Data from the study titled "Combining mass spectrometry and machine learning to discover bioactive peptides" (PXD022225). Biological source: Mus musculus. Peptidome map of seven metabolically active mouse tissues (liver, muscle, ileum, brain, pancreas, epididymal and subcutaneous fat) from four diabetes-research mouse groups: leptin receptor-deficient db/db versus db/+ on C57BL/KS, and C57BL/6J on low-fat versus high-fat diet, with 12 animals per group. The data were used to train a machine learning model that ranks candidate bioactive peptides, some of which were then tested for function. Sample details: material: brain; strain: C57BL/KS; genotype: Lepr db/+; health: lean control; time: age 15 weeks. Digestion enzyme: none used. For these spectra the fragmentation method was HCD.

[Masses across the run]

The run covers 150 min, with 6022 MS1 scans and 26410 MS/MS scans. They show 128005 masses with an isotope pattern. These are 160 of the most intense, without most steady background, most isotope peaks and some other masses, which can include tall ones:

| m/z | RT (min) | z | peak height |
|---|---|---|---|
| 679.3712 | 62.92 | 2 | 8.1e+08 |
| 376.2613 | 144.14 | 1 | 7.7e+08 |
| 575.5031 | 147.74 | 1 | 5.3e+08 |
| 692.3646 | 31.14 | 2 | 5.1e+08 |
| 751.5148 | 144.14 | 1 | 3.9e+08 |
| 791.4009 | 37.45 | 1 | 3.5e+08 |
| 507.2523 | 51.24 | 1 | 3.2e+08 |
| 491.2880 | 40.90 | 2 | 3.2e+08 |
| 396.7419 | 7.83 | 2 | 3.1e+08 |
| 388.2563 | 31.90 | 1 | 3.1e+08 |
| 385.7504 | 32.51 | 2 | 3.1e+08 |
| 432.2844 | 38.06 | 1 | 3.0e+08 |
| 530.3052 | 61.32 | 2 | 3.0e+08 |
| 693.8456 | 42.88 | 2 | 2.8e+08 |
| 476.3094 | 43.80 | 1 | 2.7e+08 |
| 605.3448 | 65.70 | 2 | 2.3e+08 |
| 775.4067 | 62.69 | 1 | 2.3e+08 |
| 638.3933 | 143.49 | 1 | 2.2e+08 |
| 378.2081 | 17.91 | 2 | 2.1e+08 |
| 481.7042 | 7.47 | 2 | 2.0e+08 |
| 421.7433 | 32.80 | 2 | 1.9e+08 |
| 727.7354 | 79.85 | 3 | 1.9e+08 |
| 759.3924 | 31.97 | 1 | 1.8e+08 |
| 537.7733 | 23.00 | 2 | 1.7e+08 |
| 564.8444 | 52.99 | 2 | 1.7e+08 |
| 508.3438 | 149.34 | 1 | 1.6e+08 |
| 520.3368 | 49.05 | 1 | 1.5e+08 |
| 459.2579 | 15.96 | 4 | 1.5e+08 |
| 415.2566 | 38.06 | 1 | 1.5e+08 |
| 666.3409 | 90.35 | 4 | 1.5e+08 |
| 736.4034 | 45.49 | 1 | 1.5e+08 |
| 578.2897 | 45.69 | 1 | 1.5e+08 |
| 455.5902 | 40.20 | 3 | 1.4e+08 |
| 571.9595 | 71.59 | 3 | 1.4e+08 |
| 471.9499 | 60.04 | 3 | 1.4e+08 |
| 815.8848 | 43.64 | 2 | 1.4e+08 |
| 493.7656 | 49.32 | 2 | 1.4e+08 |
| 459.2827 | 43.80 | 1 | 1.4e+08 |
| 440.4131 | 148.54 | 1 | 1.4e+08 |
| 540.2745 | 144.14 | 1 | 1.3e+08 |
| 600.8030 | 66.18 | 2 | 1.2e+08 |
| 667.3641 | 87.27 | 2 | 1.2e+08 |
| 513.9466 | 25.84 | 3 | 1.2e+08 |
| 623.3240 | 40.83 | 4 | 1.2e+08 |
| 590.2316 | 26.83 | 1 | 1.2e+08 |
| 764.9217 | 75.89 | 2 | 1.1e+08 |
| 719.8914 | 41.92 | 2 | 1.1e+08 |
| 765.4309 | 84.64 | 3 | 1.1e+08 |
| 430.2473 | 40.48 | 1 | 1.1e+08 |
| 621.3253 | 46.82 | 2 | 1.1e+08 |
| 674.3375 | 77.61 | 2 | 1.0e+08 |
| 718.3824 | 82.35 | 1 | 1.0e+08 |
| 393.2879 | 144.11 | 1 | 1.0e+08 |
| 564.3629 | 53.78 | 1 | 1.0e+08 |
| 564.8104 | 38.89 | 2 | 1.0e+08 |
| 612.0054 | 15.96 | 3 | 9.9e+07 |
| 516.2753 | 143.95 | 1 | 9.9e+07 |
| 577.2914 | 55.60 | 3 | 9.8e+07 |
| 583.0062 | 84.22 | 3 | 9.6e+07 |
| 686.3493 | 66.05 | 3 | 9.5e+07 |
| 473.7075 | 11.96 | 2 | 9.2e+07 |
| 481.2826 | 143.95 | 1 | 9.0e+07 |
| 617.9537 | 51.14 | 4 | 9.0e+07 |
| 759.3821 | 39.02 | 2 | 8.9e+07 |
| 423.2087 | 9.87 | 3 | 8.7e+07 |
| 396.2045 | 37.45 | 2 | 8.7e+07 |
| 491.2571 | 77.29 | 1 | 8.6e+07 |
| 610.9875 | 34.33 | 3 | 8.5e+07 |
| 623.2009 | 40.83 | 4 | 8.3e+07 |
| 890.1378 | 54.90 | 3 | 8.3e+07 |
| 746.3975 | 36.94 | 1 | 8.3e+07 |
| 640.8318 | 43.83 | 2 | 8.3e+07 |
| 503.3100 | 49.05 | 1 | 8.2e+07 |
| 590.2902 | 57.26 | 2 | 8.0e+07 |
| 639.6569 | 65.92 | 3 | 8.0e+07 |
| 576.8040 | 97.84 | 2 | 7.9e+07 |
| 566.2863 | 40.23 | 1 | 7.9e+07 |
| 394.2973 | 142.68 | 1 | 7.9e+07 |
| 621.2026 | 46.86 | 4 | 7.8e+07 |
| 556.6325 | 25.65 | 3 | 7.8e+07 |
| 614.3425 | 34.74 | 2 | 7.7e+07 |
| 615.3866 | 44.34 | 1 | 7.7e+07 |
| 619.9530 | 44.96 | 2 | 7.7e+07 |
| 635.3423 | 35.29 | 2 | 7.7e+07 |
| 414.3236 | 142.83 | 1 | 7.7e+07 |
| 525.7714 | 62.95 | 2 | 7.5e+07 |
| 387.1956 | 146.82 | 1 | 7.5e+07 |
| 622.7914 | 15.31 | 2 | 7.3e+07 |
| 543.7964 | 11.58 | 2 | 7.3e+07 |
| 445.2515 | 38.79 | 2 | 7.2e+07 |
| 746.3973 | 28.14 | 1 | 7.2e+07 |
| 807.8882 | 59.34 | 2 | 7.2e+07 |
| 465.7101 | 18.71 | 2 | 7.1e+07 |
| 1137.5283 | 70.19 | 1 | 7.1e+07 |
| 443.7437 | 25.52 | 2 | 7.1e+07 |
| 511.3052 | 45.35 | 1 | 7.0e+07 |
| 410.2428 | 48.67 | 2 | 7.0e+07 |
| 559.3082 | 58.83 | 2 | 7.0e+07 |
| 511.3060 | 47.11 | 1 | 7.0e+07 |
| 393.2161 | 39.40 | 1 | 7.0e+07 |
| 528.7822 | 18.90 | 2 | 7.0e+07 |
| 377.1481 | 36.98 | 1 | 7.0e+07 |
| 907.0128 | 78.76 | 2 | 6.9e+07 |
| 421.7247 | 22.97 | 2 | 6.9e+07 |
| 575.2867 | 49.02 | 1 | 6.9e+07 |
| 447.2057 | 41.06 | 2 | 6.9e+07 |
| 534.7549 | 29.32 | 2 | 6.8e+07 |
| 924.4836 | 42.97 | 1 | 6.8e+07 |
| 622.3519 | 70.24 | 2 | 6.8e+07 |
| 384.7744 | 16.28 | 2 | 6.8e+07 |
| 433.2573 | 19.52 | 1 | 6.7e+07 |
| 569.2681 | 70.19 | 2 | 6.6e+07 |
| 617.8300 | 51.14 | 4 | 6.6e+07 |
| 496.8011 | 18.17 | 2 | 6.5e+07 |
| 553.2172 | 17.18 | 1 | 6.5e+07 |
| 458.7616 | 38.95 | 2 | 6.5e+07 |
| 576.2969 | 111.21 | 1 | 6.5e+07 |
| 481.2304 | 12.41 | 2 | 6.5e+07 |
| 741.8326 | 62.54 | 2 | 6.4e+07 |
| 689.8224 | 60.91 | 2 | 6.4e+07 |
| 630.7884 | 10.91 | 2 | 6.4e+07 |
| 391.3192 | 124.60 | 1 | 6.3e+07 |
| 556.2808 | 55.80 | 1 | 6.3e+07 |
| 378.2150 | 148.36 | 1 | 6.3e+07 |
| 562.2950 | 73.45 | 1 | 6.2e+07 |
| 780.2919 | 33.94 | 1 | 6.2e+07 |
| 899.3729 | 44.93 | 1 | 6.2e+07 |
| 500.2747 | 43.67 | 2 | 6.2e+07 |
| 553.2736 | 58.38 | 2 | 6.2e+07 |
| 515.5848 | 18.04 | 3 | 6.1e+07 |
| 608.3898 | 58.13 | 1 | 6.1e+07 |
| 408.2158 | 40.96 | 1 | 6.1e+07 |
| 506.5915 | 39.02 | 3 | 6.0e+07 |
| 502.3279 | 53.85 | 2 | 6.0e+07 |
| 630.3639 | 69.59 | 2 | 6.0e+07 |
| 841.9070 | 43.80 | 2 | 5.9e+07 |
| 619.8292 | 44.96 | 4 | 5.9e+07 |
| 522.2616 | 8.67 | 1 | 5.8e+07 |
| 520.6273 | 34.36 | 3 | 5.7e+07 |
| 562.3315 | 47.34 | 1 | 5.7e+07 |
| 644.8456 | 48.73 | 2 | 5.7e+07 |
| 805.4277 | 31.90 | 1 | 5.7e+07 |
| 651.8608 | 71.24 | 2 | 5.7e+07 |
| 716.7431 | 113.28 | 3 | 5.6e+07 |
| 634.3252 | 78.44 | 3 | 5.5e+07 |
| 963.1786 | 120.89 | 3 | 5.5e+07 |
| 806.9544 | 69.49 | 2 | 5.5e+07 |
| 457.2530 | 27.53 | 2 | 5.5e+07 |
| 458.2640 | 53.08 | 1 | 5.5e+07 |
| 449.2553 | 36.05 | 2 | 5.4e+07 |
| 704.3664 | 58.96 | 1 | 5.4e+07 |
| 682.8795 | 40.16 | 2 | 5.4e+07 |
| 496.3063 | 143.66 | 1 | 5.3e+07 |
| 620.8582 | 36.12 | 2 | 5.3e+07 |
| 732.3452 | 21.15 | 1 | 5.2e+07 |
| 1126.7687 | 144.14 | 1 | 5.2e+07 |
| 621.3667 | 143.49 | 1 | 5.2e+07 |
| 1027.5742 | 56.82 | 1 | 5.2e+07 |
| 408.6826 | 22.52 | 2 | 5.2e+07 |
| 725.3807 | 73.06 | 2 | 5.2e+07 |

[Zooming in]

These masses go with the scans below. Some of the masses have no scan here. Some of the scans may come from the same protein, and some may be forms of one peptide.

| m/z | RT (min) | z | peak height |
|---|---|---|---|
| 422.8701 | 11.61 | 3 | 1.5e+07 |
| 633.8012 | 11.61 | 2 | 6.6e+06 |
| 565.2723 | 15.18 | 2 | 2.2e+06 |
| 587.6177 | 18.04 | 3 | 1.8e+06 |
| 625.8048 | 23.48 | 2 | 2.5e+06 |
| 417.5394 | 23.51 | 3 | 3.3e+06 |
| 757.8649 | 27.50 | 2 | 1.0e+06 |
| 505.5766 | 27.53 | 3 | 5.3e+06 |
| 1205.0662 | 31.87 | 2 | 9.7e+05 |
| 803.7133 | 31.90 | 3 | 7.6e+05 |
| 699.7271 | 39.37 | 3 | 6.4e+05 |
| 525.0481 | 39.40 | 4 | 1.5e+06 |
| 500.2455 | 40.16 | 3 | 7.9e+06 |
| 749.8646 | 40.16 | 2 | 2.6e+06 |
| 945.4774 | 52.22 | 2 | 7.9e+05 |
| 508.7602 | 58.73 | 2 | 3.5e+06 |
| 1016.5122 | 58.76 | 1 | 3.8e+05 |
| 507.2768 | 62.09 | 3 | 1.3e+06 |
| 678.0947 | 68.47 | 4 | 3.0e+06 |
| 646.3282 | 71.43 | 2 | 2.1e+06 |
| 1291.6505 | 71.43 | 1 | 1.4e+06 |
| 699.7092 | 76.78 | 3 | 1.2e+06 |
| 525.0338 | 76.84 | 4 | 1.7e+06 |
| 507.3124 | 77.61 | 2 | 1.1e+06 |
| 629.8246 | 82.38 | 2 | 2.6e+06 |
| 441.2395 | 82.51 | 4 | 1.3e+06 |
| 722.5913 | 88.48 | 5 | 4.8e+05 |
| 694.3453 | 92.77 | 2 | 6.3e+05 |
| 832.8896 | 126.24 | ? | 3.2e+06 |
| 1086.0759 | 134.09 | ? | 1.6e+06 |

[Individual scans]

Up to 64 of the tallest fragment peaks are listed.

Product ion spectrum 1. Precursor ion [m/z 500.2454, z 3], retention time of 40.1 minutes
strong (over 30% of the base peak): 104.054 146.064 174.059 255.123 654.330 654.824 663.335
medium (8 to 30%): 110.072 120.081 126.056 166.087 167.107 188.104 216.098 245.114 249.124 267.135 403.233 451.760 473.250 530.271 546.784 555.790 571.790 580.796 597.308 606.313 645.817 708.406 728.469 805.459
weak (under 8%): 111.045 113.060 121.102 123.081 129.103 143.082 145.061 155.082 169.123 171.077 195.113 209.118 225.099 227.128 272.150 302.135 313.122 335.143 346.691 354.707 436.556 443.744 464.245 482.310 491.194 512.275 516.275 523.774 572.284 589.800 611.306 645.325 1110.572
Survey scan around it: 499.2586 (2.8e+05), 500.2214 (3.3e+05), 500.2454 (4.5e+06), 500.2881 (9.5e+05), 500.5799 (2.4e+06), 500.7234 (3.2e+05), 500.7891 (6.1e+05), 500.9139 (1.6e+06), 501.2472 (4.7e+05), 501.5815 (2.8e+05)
Annotation: y1+ at 166.087; y2+ at 267.135; y8++ at 512.275; y9+ at 1110.572; y9++ at 555.790; y10++ at 606.313; y11++ at 663.335; b1+ at 174.059; y2-H2O+ at 249.124; y9-H2O++ at 546.784; y10-H2O++ at 597.308; y11-H2O++ at 654.330; y11-NH3++ at 654.824; a1+ at 146.064; int. NT-CO at 188.104; int. NT at 216.098; int. SH at 225.099; immonium M at 104.054; immonium H at 110.072; immonium F at 120.081
Sequences that fit:
1) [Acetyl]-MNTSFTRKSHTF: 99%

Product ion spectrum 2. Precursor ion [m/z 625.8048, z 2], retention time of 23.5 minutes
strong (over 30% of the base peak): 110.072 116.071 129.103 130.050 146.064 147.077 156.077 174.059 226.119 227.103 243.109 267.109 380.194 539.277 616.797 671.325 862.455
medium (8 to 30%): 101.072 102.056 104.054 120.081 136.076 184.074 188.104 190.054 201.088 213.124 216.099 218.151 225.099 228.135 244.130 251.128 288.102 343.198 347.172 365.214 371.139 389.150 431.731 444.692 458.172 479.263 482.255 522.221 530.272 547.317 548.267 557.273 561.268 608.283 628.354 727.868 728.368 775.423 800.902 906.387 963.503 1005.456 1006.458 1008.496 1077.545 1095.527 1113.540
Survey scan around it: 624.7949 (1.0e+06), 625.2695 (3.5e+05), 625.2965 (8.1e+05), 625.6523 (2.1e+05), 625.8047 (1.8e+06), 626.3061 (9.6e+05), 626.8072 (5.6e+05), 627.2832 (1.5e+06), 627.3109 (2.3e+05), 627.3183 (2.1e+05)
Against scan 1, the neutral mass is about 248.12 Da lighter. The peaks in common include scan 1's b1+. Shifted by that mass, divided by the ion's charge: that scan's y9+ to 862.455 (y7+ here), y9++ to 431.731 (y7++ here), y10++ to 482.255 (y8++ here), y11++ to 539.277 (y9++ here).
Annotation: y1+ at 156.077; y2+ at 243.109; y5+ at 628.354; y6+ at 775.423; y7+ at 862.455; y7++ at 431.731; y8+ at 963.503; y8++ at 482.255; y9+ at 1077.545; y9++ at 539.277; b1+ at 174.059; b2+ at 288.102; b3+ at 389.150; b8+ at 1008.496; b9+ at 1095.527; b9++ at 548.267; y2-H2O+ at 225.099; y9-H2O++ at 530.272; b3-H2O+ at 371.139; b4-H2O+ at 458.172; a1+ at 146.064; precursor-H2O++ at 616.797; int. NT-CO at 188.104; int. NT at 216.099; immonium M at 104.054; immonium H at 110.072; immonium F at 120.081
Sequences that fit:
1) [Acetyl]-MNTSFTRKSH: 99%

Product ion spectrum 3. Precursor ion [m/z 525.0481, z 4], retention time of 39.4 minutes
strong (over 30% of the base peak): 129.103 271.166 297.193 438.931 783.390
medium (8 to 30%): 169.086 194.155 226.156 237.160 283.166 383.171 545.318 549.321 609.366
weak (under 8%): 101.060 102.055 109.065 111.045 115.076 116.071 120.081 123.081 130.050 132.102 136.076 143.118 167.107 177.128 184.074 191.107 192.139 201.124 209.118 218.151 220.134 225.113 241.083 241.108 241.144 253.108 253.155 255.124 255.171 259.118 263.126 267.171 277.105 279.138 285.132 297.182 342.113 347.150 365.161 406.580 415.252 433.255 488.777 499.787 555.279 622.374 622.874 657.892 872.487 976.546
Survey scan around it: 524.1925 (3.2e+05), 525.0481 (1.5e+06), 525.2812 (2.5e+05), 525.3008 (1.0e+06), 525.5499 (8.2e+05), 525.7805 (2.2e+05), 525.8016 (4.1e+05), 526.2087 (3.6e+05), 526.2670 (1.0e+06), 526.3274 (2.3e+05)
Annotation: y2+ at 218.151; y9+ at 976.546; y9++ at 488.777; y10++ at 545.318; y11++ at 609.366; y11+++ at 406.580; y12++ at 657.892; y12+++ at 438.931; b1+ at 130.050; b5+ at 555.279; b7+ at 783.390; y2-NH3+ at 201.124; y8-NH3+ at 872.487; b2-H2O+ at 241.083; a1+ at 102.055; int. PKA at 297.193
Sequences that fit:
1) [Acetyl]-SEPKAIDPKLSTTDRVVKA: 90%

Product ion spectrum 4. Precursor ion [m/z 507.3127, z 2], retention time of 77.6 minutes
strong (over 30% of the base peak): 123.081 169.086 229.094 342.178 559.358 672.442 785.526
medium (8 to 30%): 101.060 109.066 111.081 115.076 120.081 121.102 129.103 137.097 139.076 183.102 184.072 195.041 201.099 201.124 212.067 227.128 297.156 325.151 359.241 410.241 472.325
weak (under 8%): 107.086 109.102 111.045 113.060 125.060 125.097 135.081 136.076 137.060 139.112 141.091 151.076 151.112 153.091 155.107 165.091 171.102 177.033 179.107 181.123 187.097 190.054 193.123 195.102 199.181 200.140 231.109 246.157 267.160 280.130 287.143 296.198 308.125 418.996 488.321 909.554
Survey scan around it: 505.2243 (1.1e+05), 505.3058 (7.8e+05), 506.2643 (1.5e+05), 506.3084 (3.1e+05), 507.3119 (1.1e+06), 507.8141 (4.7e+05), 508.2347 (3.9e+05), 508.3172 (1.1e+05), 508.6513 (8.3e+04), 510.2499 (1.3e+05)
Annotation: y2+ at 246.157; y3+ at 359.241; y4+ at 472.325; y5+ at 559.358; y6+ at 672.442; y7+ at 785.526; b2+ at 229.094; b3+ at 342.178; b2-NH3+ at 212.067; b3-NH3+ at 325.151; a2+ at 201.099; int. LS at 201.124
Sequences that fit:
1) NNLLSILRA: 50%
2) NNLLSIIRA: 50%
The I/L forms fit the peaks equally well.

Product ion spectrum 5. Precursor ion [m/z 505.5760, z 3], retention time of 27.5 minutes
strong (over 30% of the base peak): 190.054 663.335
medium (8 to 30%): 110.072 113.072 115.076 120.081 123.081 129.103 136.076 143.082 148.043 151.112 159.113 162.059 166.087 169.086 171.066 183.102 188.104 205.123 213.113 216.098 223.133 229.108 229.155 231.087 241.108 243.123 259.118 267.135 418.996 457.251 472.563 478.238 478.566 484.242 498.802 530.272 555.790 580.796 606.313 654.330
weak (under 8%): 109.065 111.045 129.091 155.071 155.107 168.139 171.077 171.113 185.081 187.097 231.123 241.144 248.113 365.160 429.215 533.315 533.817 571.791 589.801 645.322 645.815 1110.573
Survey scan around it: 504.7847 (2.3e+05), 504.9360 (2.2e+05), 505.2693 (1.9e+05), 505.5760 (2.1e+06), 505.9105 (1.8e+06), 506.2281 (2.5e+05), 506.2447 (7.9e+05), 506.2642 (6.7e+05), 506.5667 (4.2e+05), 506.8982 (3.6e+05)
Against scan 1, the neutral mass is about 15.99 Da heavier. Shared peaks include scan 1's y1+, y2+, y9+, y9++, y10++ and y11++. Moved by the same mass: that scan's b1+ to 190.054.
Annotation: y1+ at 166.087; y2+ at 267.135; y9+ at 1110.573; y9++ at 555.790; y10++ at 606.313; y11++ at 663.335; b1+ at 190.054; y11-H2O++ at 654.330; a1+ at 162.059; precursor-CH4SO+++ at 484.242; immonium H at 110.072; immonium F at 120.081
Sequences that fit:
1) [Acetyl]-M[Oxidation]NTSFTRKSHTF: 90%

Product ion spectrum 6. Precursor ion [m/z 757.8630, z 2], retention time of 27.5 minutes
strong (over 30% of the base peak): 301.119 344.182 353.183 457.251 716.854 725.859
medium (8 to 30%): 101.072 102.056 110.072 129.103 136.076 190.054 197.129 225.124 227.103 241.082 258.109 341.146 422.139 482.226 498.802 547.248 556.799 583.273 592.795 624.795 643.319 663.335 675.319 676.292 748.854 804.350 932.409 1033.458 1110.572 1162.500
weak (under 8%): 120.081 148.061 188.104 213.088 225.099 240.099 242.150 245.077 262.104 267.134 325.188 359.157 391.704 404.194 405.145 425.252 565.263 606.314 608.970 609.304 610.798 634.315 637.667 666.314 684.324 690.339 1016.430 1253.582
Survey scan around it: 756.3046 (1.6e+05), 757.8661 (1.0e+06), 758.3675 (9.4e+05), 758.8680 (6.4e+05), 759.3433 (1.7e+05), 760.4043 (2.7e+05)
The same neutral mass as scan 5, in a different charge state and at about the same time. Shared peaks include that scan's b1+, y2+, y9+, y10++ and y11++.
Annotation: y2+ at 267.134; y3+ at 404.194; y9+ at 1110.572; y10++ at 606.314; y11++ at 663.335; b1+ at 190.054; b3+ at 405.145; b10++ at 624.795; b11++ at 675.319; b2-CH4SO+ at 240.099; b3-CH4SO+ at 341.146; b6-CH4SO+ at 676.292; b11-H2O++ at 666.314; precursor-CH4SO++ at 725.859; precursor-H2O++ at 748.854; immonium H at 110.072; immonium F at 120.081
Sequences that fit:
1) [Acetyl]-M[Oxidation]NTSFTRKSHTF: 99%

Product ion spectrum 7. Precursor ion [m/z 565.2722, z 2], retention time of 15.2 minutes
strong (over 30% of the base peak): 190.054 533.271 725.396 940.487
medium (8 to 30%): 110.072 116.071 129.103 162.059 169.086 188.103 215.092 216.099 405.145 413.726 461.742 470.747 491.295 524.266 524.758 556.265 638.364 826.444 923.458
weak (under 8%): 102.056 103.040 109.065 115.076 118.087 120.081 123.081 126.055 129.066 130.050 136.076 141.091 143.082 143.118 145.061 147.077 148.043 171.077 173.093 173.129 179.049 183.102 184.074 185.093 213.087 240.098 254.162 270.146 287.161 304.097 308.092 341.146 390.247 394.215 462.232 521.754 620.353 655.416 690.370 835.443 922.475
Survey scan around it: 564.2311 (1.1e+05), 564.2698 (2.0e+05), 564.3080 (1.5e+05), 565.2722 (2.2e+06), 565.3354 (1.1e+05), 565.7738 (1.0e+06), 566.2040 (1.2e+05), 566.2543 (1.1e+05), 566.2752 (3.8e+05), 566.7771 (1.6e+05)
Against scan 5, this peptide measures about 385.18 Da lighter. Recurring here: that scan's b1+. Moved by the same mass, divided by the ion's charge: scan 5's y9+ to 725.396 (y6+ here), y10++ to 413.726 (y7++ here), y11++ to 470.747 (y8++ here).
Annotation: y3+ at 390.247; y4+ at 491.295; y5+ at 638.364; y6+ at 725.396; y7+ at 826.444; y7++ at 413.726; y8+ at 940.487; y8++ at 470.747; b1+ at 190.054; b2+ at 304.097; b3+ at 405.145; y5-H2O+ at 620.353; y8-H2O+ at 922.475; y8-NH3+ at 923.458; y8-H2O++ at 461.742; y8-NH3++ at 462.232; b2-CH4SO+ at 240.098; b3-CH4SO+ at 341.146; a1+ at 162.059; precursor-CH4SO++ at 533.271; precursor-H2O++ at 556.265; int. NT-CO at 188.103; int. NT at 216.099; immonium F at 120.081
Sequences that fit:
1) [Acetyl]-M[Oxidation]NTSFTRKS: 99%

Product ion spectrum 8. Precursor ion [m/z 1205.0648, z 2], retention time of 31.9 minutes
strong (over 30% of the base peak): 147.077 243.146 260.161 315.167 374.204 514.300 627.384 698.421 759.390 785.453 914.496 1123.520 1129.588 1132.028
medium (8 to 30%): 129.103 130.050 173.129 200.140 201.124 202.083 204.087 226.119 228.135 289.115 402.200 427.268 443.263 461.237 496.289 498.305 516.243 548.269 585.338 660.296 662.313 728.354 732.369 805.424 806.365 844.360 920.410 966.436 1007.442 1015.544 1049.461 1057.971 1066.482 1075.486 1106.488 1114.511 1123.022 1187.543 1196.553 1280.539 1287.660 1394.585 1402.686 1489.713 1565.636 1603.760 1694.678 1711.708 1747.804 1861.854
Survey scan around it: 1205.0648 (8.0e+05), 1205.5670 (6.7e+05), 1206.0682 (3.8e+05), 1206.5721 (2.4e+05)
Annotation: y1+ at 147.077; y2+ at 260.161; y3+ at 374.204; y4+ at 461.237; y5+ at 548.269; y6+ at 662.313; y8+ at 806.365; y9+ at 920.410; y10+ at 1007.442; y13+ at 1280.539; y14+ at 1394.585; y17+ at 1711.708; b2+ at 201.124; b3+ at 315.167; b4+ at 443.263; b5+ at 514.300; b6+ at 627.384; b7+ at 698.421; b8+ at 785.453; b9+ at 914.496; b10+ at 1015.544; b11+ at 1129.588; b13+ at 1287.660; b14+ at 1402.686; b15+ at 1489.713; b16+ at 1603.760; b18+ at 1747.804; b19+ at 1861.854; b22++ at 1075.486; b23++ at 1132.028; y1-NH3+ at 130.050; y17-NH3+ at 1694.678; b5-H2O+ at 496.289; b20-NH3++ at 966.436; b22-H2O++ at 1066.482; b23-H2O++ at 1123.022; b23-NH3++ at 1123.520; a2+ at 173.129; precursor-NH3++ at 1196.553; int. KA at 200.140; int. SN at 202.083; int. IN at 228.135; int. NK at 243.146; int. SNS at 289.115; int. SSNI at 402.200; int. INKA at 427.268
Sequences that fit:
1) SINKALASETNGTDSNGSNSSNIQ: 99%

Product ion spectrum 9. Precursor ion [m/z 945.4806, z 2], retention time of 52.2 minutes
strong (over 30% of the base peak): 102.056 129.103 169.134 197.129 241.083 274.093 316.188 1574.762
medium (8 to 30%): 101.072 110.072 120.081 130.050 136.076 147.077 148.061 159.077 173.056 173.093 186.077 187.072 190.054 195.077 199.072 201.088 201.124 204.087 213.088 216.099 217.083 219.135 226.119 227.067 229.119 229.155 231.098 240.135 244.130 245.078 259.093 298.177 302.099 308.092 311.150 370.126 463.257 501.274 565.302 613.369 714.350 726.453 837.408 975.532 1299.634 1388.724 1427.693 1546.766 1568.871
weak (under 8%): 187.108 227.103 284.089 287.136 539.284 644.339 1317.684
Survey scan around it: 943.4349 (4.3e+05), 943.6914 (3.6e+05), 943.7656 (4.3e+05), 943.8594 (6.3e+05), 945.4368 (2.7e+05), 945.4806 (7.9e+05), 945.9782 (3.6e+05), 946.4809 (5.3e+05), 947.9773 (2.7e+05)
Annotation: y2+ at 219.135; y3+ at 316.188; y4+ at 463.257; y9+ at 975.532; y12+ at 1317.684; y13+ at 1388.724; b2+ at 159.077; b3+ at 287.136; b12+ at 1299.634; b14+ at 1427.693; b14++ at 714.350; b15+ at 1574.762; y1-H2O+ at 102.056; y2-H2O+ at 201.124; y3-H2O+ at 298.177; a15+ at 1546.766; immonium Q at 101.072; immonium F at 120.081
Sequences that fit:
1) ASQSQAQDVRVEGAFPVT: 99%

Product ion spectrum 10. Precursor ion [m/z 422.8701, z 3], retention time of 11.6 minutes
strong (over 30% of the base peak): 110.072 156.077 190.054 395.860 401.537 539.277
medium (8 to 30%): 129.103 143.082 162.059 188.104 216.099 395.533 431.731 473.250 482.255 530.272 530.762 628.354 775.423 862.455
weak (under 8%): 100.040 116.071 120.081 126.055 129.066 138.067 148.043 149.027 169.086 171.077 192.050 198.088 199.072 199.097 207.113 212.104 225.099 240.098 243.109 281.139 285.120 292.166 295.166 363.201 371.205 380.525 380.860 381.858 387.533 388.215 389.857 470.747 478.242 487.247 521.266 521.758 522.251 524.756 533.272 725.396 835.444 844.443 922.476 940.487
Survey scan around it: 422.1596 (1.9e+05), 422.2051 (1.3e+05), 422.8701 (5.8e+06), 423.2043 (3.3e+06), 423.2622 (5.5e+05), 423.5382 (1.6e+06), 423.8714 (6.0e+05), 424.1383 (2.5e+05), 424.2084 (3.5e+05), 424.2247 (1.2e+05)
Compared with scan 2, this peptide measures about 15.99 Da heavier. The peaks in common include that scan's y1+, y2+, y5+, y6+, y7+, y7++, y8++ and y9++. Shifted by that mass: that scan's b1+ to 190.054.
Annotation: y1+ at 156.077; y2+ at 243.109; y3+ at 371.205; y5+ at 628.354; y6+ at 775.423; y6++ at 388.215; y7+ at 862.455; y7++ at 431.731; y8++ at 482.255; y9++ at 539.277; b1+ at 190.054; y1-H2O+ at 138.067; y2-H2O+ at 225.099; y7-H2O+ at 844.443; y8-H2O++ at 473.250; y9-H2O++ at 530.272; y9-NH3++ at 530.762; b2-CH4SO+ at 240.098; a1+ at 162.059; precursor-CH4SO+++ at 401.537; int. NT-CO at 188.104; int. NT-H2O at 198.088; int. NT at 216.099; immonium H at 110.072; immonium F at 120.081
Sequences that fit:
1) [Acetyl]-M[Oxidation]NTSFTRKSH: 99%

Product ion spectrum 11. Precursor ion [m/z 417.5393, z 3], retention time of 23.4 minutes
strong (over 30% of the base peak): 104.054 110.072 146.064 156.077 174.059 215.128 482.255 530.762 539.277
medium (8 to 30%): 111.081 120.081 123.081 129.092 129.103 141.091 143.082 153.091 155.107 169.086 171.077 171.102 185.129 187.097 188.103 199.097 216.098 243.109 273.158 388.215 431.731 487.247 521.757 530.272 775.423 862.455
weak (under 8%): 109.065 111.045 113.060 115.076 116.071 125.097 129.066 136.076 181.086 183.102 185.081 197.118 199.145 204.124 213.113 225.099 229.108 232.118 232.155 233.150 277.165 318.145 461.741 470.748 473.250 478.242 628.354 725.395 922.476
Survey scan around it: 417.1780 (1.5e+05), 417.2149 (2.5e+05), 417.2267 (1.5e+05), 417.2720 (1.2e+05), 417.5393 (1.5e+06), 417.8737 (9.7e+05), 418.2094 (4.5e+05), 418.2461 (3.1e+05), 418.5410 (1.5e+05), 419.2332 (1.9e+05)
Same neutral mass as scan 2, in a different charge state and at about the same time. The peaks in common include that scan's y1+, y2+, y5+, y6+, y7+, y7++, y8++ and y9++.
Annotation: y1+ at 156.077; y2+ at 243.109; y5+ at 628.354; y6+ at 775.423; y6++ at 388.215; y7+ at 862.455; y7++ at 431.731; y8++ at 482.255; y9++ at 539.277; b1+ at 174.059; y2-H2O+ at 225.099; y8-H2O++ at 473.250; y9-H2O++ at 530.272; y9-NH3++ at 530.762; a1+ at 146.064; int. NT-CO at 188.103; int. NT at 216.098; immonium M at 104.054; immonium H at 110.072; immonium F at 120.081
Sequences that fit:
1) [Acetyl]-MNTSFTRKSH: 99%

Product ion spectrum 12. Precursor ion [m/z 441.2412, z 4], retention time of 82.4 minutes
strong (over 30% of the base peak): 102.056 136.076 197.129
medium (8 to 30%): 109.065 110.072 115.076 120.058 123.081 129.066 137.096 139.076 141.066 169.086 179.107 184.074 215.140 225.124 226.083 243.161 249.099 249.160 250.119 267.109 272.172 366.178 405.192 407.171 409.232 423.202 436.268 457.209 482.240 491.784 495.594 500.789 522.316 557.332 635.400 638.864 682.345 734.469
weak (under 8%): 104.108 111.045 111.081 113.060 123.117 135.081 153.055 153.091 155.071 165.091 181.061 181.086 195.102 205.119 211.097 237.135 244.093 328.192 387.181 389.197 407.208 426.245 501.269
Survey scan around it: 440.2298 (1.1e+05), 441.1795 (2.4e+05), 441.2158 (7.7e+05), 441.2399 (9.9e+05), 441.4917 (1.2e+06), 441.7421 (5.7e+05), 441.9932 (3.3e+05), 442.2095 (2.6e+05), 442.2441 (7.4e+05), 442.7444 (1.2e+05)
Annotation: y2+ at 272.172; y3+ at 409.232; y3++ at 205.119; y4+ at 522.316; y5+ at 635.400; y6+ at 734.469; y7++ at 436.268; y8++ at 500.789; y9++ at 557.332; y10++ at 638.864; y10+++ at 426.245; y8-H2O++ at 491.784; b2-H2O+ at 225.124; a1+ at 102.056; a2+ at 215.140; int. EN-H2O at 226.083; int. HV at 237.135; int. EN at 244.093; int. EH-H2O at 249.099; int. EH at 267.109; int. EHV at 366.178; immonium H at 110.072; immonium Y at 136.076
Sequences that fit:
1) ELENYIEHVLLHRP: 99%

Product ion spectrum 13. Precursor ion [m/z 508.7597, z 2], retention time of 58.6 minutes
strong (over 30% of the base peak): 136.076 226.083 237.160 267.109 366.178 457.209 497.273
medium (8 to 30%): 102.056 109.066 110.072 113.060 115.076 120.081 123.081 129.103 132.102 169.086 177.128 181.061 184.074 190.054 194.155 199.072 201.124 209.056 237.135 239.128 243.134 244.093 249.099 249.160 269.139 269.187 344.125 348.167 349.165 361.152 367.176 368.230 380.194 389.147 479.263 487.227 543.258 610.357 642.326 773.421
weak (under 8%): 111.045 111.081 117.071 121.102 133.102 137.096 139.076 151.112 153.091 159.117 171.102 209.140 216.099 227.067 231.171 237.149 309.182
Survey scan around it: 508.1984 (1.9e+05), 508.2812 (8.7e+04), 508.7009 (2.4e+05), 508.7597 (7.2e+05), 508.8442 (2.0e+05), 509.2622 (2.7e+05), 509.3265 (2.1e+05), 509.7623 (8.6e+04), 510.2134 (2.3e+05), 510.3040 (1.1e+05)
Annotation: y1+ at 132.102; y2+ at 231.171; y3+ at 368.230; y4+ at 497.273; y5+ at 610.357; y6+ at 773.421; b2+ at 244.093; y4-H2O+ at 479.263; b2-H2O+ at 226.083; b2-NH3+ at 227.067; b3-H2O+ at 389.147; a1+ at 102.056; a2+ at 216.099; int. EHV-H2O at 348.167; int. EHV at 366.178; int. IEH at 380.194; int. YIEH at 543.258; immonium H at 110.072; immonium Y at 136.076
Sequences that fit:
1) ENYIEHVL: 99%

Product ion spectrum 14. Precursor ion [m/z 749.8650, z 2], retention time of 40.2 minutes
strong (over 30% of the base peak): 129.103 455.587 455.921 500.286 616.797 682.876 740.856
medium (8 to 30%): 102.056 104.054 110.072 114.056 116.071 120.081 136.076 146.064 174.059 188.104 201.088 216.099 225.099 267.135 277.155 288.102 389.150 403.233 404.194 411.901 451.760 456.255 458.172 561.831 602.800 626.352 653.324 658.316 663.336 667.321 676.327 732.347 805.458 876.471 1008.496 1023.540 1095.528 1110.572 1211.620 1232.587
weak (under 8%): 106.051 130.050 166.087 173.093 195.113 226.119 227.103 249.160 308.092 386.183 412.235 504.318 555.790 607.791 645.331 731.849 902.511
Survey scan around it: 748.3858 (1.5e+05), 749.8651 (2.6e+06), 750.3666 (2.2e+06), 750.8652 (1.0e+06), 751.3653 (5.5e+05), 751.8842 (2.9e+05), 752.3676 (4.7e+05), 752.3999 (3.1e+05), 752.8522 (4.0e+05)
Same neutral mass as scan 1, at another charge and at about the same time. Recurring here: scan 1's b1+, y1+, y2+, y9+, y9++ and y11++.
Annotation: y1+ at 166.087; y2+ at 267.135; y3+ at 404.194; y7+ at 876.471; y8+ at 1023.540; y9+ at 1110.572; y9++ at 555.790; y10+ at 1211.620; y11++ at 663.336; b1+ at 174.059; b2+ at 288.102; b3+ at 389.150; b8+ at 1008.496; b9+ at 1095.528; b10+ at 1232.587; b10++ at 616.797; b11++ at 667.321; y3-H2O+ at 386.183; b4-H2O+ at 458.172; b10-H2O++ at 607.791; b11-H2O++ at 658.316; a1+ at 146.064; precursor-H2O++ at 740.856; immonium M at 104.054; immonium H at 110.072; immonium F at 120.081
Sequences that fit:
1) [Acetyl]-MNTSFTRKSHTF: 99%

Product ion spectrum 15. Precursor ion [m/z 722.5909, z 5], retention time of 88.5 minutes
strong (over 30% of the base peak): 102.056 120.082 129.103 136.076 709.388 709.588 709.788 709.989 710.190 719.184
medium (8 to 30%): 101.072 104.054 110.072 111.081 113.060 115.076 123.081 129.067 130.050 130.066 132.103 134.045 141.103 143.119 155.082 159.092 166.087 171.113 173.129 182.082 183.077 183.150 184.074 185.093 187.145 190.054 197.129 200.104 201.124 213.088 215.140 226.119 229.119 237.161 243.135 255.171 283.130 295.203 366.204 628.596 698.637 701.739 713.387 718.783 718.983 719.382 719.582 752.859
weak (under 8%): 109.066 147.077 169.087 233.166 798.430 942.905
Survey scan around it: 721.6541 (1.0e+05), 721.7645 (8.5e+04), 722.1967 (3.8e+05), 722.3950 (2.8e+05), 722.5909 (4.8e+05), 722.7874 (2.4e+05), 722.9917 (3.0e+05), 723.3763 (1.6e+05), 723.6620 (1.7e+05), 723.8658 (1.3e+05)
Annotation: none
Sequences that fit: unknown

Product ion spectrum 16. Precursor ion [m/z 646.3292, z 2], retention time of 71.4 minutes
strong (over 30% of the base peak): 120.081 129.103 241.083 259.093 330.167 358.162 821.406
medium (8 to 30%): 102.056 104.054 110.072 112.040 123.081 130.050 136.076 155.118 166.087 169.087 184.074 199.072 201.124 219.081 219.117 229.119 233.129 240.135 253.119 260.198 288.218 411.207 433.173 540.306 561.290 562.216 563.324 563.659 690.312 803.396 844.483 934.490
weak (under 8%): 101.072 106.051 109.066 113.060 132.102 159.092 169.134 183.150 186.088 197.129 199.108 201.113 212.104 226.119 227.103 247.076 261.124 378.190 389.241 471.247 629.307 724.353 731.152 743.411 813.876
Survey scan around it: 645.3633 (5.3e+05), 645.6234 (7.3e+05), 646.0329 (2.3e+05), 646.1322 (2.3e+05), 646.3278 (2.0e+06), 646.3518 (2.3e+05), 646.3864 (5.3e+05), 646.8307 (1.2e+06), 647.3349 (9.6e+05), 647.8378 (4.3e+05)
Annotation: y1+ at 132.102; y2+ at 260.198; y3+ at 389.241; y5+ at 561.290; y6+ at 724.353; y7+ at 821.406; y7++ at 411.207; y8+ at 934.490; b1+ at 130.050; b2+ at 259.093; b3+ at 358.162; b4+ at 471.247; y7-H2O+ at 803.396; b2-H2O+ at 241.083; a1+ at 102.056; a3+ at 330.167; int. EV-CO at 201.124; int. EV at 229.119; int. PY-CO at 233.129; int. PY at 261.124; int. PYGD at 433.173; int. PYGDE at 562.216; int. PYGDEK at 690.312; immonium Y at 136.076
Sequences that fit:
1) [Acetyl]-SEVLPYGDEKL: 99%

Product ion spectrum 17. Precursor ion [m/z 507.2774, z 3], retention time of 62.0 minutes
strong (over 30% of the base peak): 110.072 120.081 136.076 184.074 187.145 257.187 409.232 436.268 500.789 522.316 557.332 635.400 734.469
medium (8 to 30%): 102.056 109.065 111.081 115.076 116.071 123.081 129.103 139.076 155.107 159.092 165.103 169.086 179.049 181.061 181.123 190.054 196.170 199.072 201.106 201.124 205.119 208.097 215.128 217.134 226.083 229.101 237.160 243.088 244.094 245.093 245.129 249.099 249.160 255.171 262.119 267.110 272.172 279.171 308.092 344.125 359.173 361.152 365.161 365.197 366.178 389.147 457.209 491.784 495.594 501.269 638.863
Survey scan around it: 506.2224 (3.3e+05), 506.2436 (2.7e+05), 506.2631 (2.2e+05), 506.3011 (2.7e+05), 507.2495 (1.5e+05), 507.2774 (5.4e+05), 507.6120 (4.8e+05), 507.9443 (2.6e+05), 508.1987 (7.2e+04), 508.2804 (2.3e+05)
Compared with scan 12, the neutral mass is about 242.13 Da lighter. Shared peaks include scan 12's y3++, y4+, y5+, y6+, y7++, y8++, y9++ and y10++.
Annotation: y1+ at 116.071; y2+ at 272.172; y3+ at 409.232; y3++ at 205.119; y4+ at 522.316; y5+ at 635.400; y6+ at 734.469; y7++ at 436.268; y8++ at 500.789; y9++ at 557.332; y10++ at 638.863; b2+ at 244.094; y8-H2O++ at 491.784; b2-H2O+ at 226.083; b3-H2O+ at 389.147; a1+ at 102.056; precursor-H2O+++ at 501.269; int. EHV at 366.178; immonium H at 110.072; immonium Y at 136.076
Sequences that fit:
1) ENYIEHVLLHRP: 99%

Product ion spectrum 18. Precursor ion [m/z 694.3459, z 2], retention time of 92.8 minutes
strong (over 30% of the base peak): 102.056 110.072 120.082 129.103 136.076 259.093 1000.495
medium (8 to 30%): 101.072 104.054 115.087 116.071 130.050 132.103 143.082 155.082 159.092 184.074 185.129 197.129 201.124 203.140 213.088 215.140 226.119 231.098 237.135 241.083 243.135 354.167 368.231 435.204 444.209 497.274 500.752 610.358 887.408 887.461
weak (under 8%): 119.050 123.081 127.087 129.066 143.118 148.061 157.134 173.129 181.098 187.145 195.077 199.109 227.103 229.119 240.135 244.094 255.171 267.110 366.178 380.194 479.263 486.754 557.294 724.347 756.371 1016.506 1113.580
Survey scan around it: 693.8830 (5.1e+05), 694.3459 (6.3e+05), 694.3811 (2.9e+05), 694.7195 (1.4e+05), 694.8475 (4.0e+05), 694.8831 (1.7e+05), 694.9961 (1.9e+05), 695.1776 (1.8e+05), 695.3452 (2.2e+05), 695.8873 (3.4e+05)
Against scan 13, the neutral mass is about 371.17 Da heavier. Recurring here: that scan's y1+, y3+, y4+ and y5+.
Annotation: y1+ at 132.103; y3+ at 368.231; y4+ at 497.274; y5+ at 610.358; y7+ at 887.461; y8+ at 1016.506; b2+ at 259.093; y4-H2O+ at 479.263; b2-H2O+ at 241.083; b3-H2O+ at 354.167; a1+ at 102.056; a2+ at 231.098; int. EHV at 366.178; int. IEH at 380.194; immonium H at 110.072; immonium Y at 136.076
Sequences that fit:
1) EELENYIEHVL: 99%

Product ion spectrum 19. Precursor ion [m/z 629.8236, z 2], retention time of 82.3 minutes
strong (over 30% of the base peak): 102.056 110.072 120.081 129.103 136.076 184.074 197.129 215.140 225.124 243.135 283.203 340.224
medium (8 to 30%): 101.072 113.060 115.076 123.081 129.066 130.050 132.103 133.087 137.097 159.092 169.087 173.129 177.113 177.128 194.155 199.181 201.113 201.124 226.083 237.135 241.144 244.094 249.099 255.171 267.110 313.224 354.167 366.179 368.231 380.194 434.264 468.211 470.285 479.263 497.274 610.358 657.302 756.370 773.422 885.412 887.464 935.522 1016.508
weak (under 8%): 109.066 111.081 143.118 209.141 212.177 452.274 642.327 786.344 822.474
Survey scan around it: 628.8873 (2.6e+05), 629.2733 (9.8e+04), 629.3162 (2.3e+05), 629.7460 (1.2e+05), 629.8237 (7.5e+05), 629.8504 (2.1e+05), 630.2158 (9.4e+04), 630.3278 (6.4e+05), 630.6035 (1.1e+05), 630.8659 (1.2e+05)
Against scan 18, this peptide measures about 129.04 Da lighter. Shared peaks include that scan's y1+, y3+, y4+, y5+, y7+ and y8+.
Annotation: y1+ at 132.103; y3+ at 368.231; y4+ at 497.274; y5+ at 610.358; y6+ at 773.422; y7+ at 887.464; y8+ at 1016.508; b2+ at 243.135; y4-H2O+ at 479.263; b2-H2O+ at 225.124; b3-H2O+ at 354.167; b4-H2O+ at 468.211; a1+ at 102.056; a2+ at 215.140; int. EHV at 366.179; int. IEH at 380.194; immonium H at 110.072; immonium Y at 136.076
Sequences that fit:
1) ELENYIEHVL: 99%

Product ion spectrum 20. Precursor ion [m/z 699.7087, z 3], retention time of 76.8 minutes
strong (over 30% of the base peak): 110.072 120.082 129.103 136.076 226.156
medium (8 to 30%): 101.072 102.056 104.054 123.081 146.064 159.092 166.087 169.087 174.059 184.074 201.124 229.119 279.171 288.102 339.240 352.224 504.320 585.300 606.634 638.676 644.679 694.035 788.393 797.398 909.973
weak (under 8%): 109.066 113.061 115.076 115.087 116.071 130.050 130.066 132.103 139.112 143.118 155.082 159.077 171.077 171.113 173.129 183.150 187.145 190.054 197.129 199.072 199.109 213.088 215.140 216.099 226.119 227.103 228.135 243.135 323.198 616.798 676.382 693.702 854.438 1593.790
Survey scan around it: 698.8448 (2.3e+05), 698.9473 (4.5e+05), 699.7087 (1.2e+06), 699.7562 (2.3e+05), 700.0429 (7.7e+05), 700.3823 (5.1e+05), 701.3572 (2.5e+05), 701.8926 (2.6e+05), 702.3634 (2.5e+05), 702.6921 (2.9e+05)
Relative to scan 14, the neutral mass is about 598.39 Da heavier. Recurring here: scan 14's b1+, b2+, b10++ and y1+.
Annotation: y1+ at 166.087; y2+ at 279.171; y4+ at 504.320; b1+ at 174.059; b2+ at 288.102; b10++ at 616.798; b13+ at 1593.790; b13++ at 797.398; b15++ at 909.973; b13-H2O++ at 788.393; a1+ at 146.064; precursor-H2O+++ at 693.702; precursor-NH3+++ at 694.035; int. LPK at 339.240; immonium M at 104.054; immonium H at 110.072; immonium F at 120.082
Sequences that fit:
1) [Acetyl]-MNTSFTRKSHTFLPKLF: 90%

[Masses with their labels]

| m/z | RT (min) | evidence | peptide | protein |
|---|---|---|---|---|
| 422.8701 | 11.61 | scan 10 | [Acetyl]-M[Oxidation]NTSFTRKSH | Cnp |
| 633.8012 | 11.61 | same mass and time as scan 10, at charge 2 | [Acetyl]-M[Oxidation]NTSFTRKSH | Cnp |
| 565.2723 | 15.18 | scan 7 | [Acetyl]-M[Oxidation]NTSFTRKS | Cnp |
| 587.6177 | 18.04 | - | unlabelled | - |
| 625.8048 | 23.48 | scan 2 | [Acetyl]-MNTSFTRKSH | Cnp |
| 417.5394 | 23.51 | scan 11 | [Acetyl]-MNTSFTRKSH | Cnp |
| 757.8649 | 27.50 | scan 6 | [Acetyl]-M[Oxidation]NTSFTRKSHTF | Cnp |
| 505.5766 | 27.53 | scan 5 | [Acetyl]-M[Oxidation]NTSFTRKSHTF | Cnp |
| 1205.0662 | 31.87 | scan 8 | SINKALASETNGTDSNGSNSSNIQ | Ppp3ca |
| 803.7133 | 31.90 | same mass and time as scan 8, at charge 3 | SINKALASETNGTDSNGSNSSNIQ | Ppp3ca |
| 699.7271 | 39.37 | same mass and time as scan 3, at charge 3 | [Acetyl]-SEPKAIDPKLSTTDRVVKA | Ppp3ca |
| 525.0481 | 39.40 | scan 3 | [Acetyl]-SEPKAIDPKLSTTDRVVKA | Ppp3ca |
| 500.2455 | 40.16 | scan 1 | [Acetyl]-MNTSFTRKSHTF | Cnp |
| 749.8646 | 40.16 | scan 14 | [Acetyl]-MNTSFTRKSHTF | Cnp |
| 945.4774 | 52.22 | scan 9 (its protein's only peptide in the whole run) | ASQSQAQDVRVEGAFPVT | Idh3b (rests on one peptide) |
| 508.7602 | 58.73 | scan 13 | ENYIEHVL | Vgf |
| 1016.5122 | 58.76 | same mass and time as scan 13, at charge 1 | ENYIEHVL | Vgf |
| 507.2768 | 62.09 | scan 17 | ENYIEHVLLHRP | Vgf |
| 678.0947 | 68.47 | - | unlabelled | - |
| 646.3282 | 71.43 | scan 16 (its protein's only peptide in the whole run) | [Acetyl]-SEVLPYGDEKL | Camk2n1 (rests on one peptide) |
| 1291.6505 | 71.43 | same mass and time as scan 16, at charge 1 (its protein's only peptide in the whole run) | [Acetyl]-SEVLPYGDEKL | Camk2n1 (rests on one peptide) |
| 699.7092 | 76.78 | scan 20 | [Acetyl]-MNTSFTRKSHTFLPKLF | Cnp |
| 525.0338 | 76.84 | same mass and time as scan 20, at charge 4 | [Acetyl]-MNTSFTRKSHTFLPKLF | Cnp |
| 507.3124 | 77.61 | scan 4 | NNLLSILRA (I or L uncertain) | Ppp3ca (or a close relative) |
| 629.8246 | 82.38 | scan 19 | ELENYIEHVL | Vgf |
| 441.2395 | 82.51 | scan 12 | ELENYIEHVLLHRP | Vgf |
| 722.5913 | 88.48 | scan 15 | unlabelled | - |
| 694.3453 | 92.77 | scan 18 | EELENYIEHVL | Vgf |
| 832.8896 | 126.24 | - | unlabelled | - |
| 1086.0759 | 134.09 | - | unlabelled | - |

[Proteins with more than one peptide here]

- Scans 1, 2, 5, 6, 7, 10, 11, 14 and 20: 4 peptides of 2',3'-cyclic-nucleotide 3'-phosphodiesterase (Cnp, P16330). These scans cover residues 1-17 of its 420 residues.
- Scans 3, 4 and 8: 3 peptides of Protein phosphatase 3 catalytic subunit alpha (Ppp3ca, P63328). These scans cover residues 2-20, 272-280 and 498-521 of its 521 residues. 1 of the peptides could also come from a close relative.
- Scans 12, 13, 17, 18 and 19: 5 peptides of Neurosecretory protein VGF (Vgf, Q0VGU4). These scans cover residues 603-617 of its 617 residues.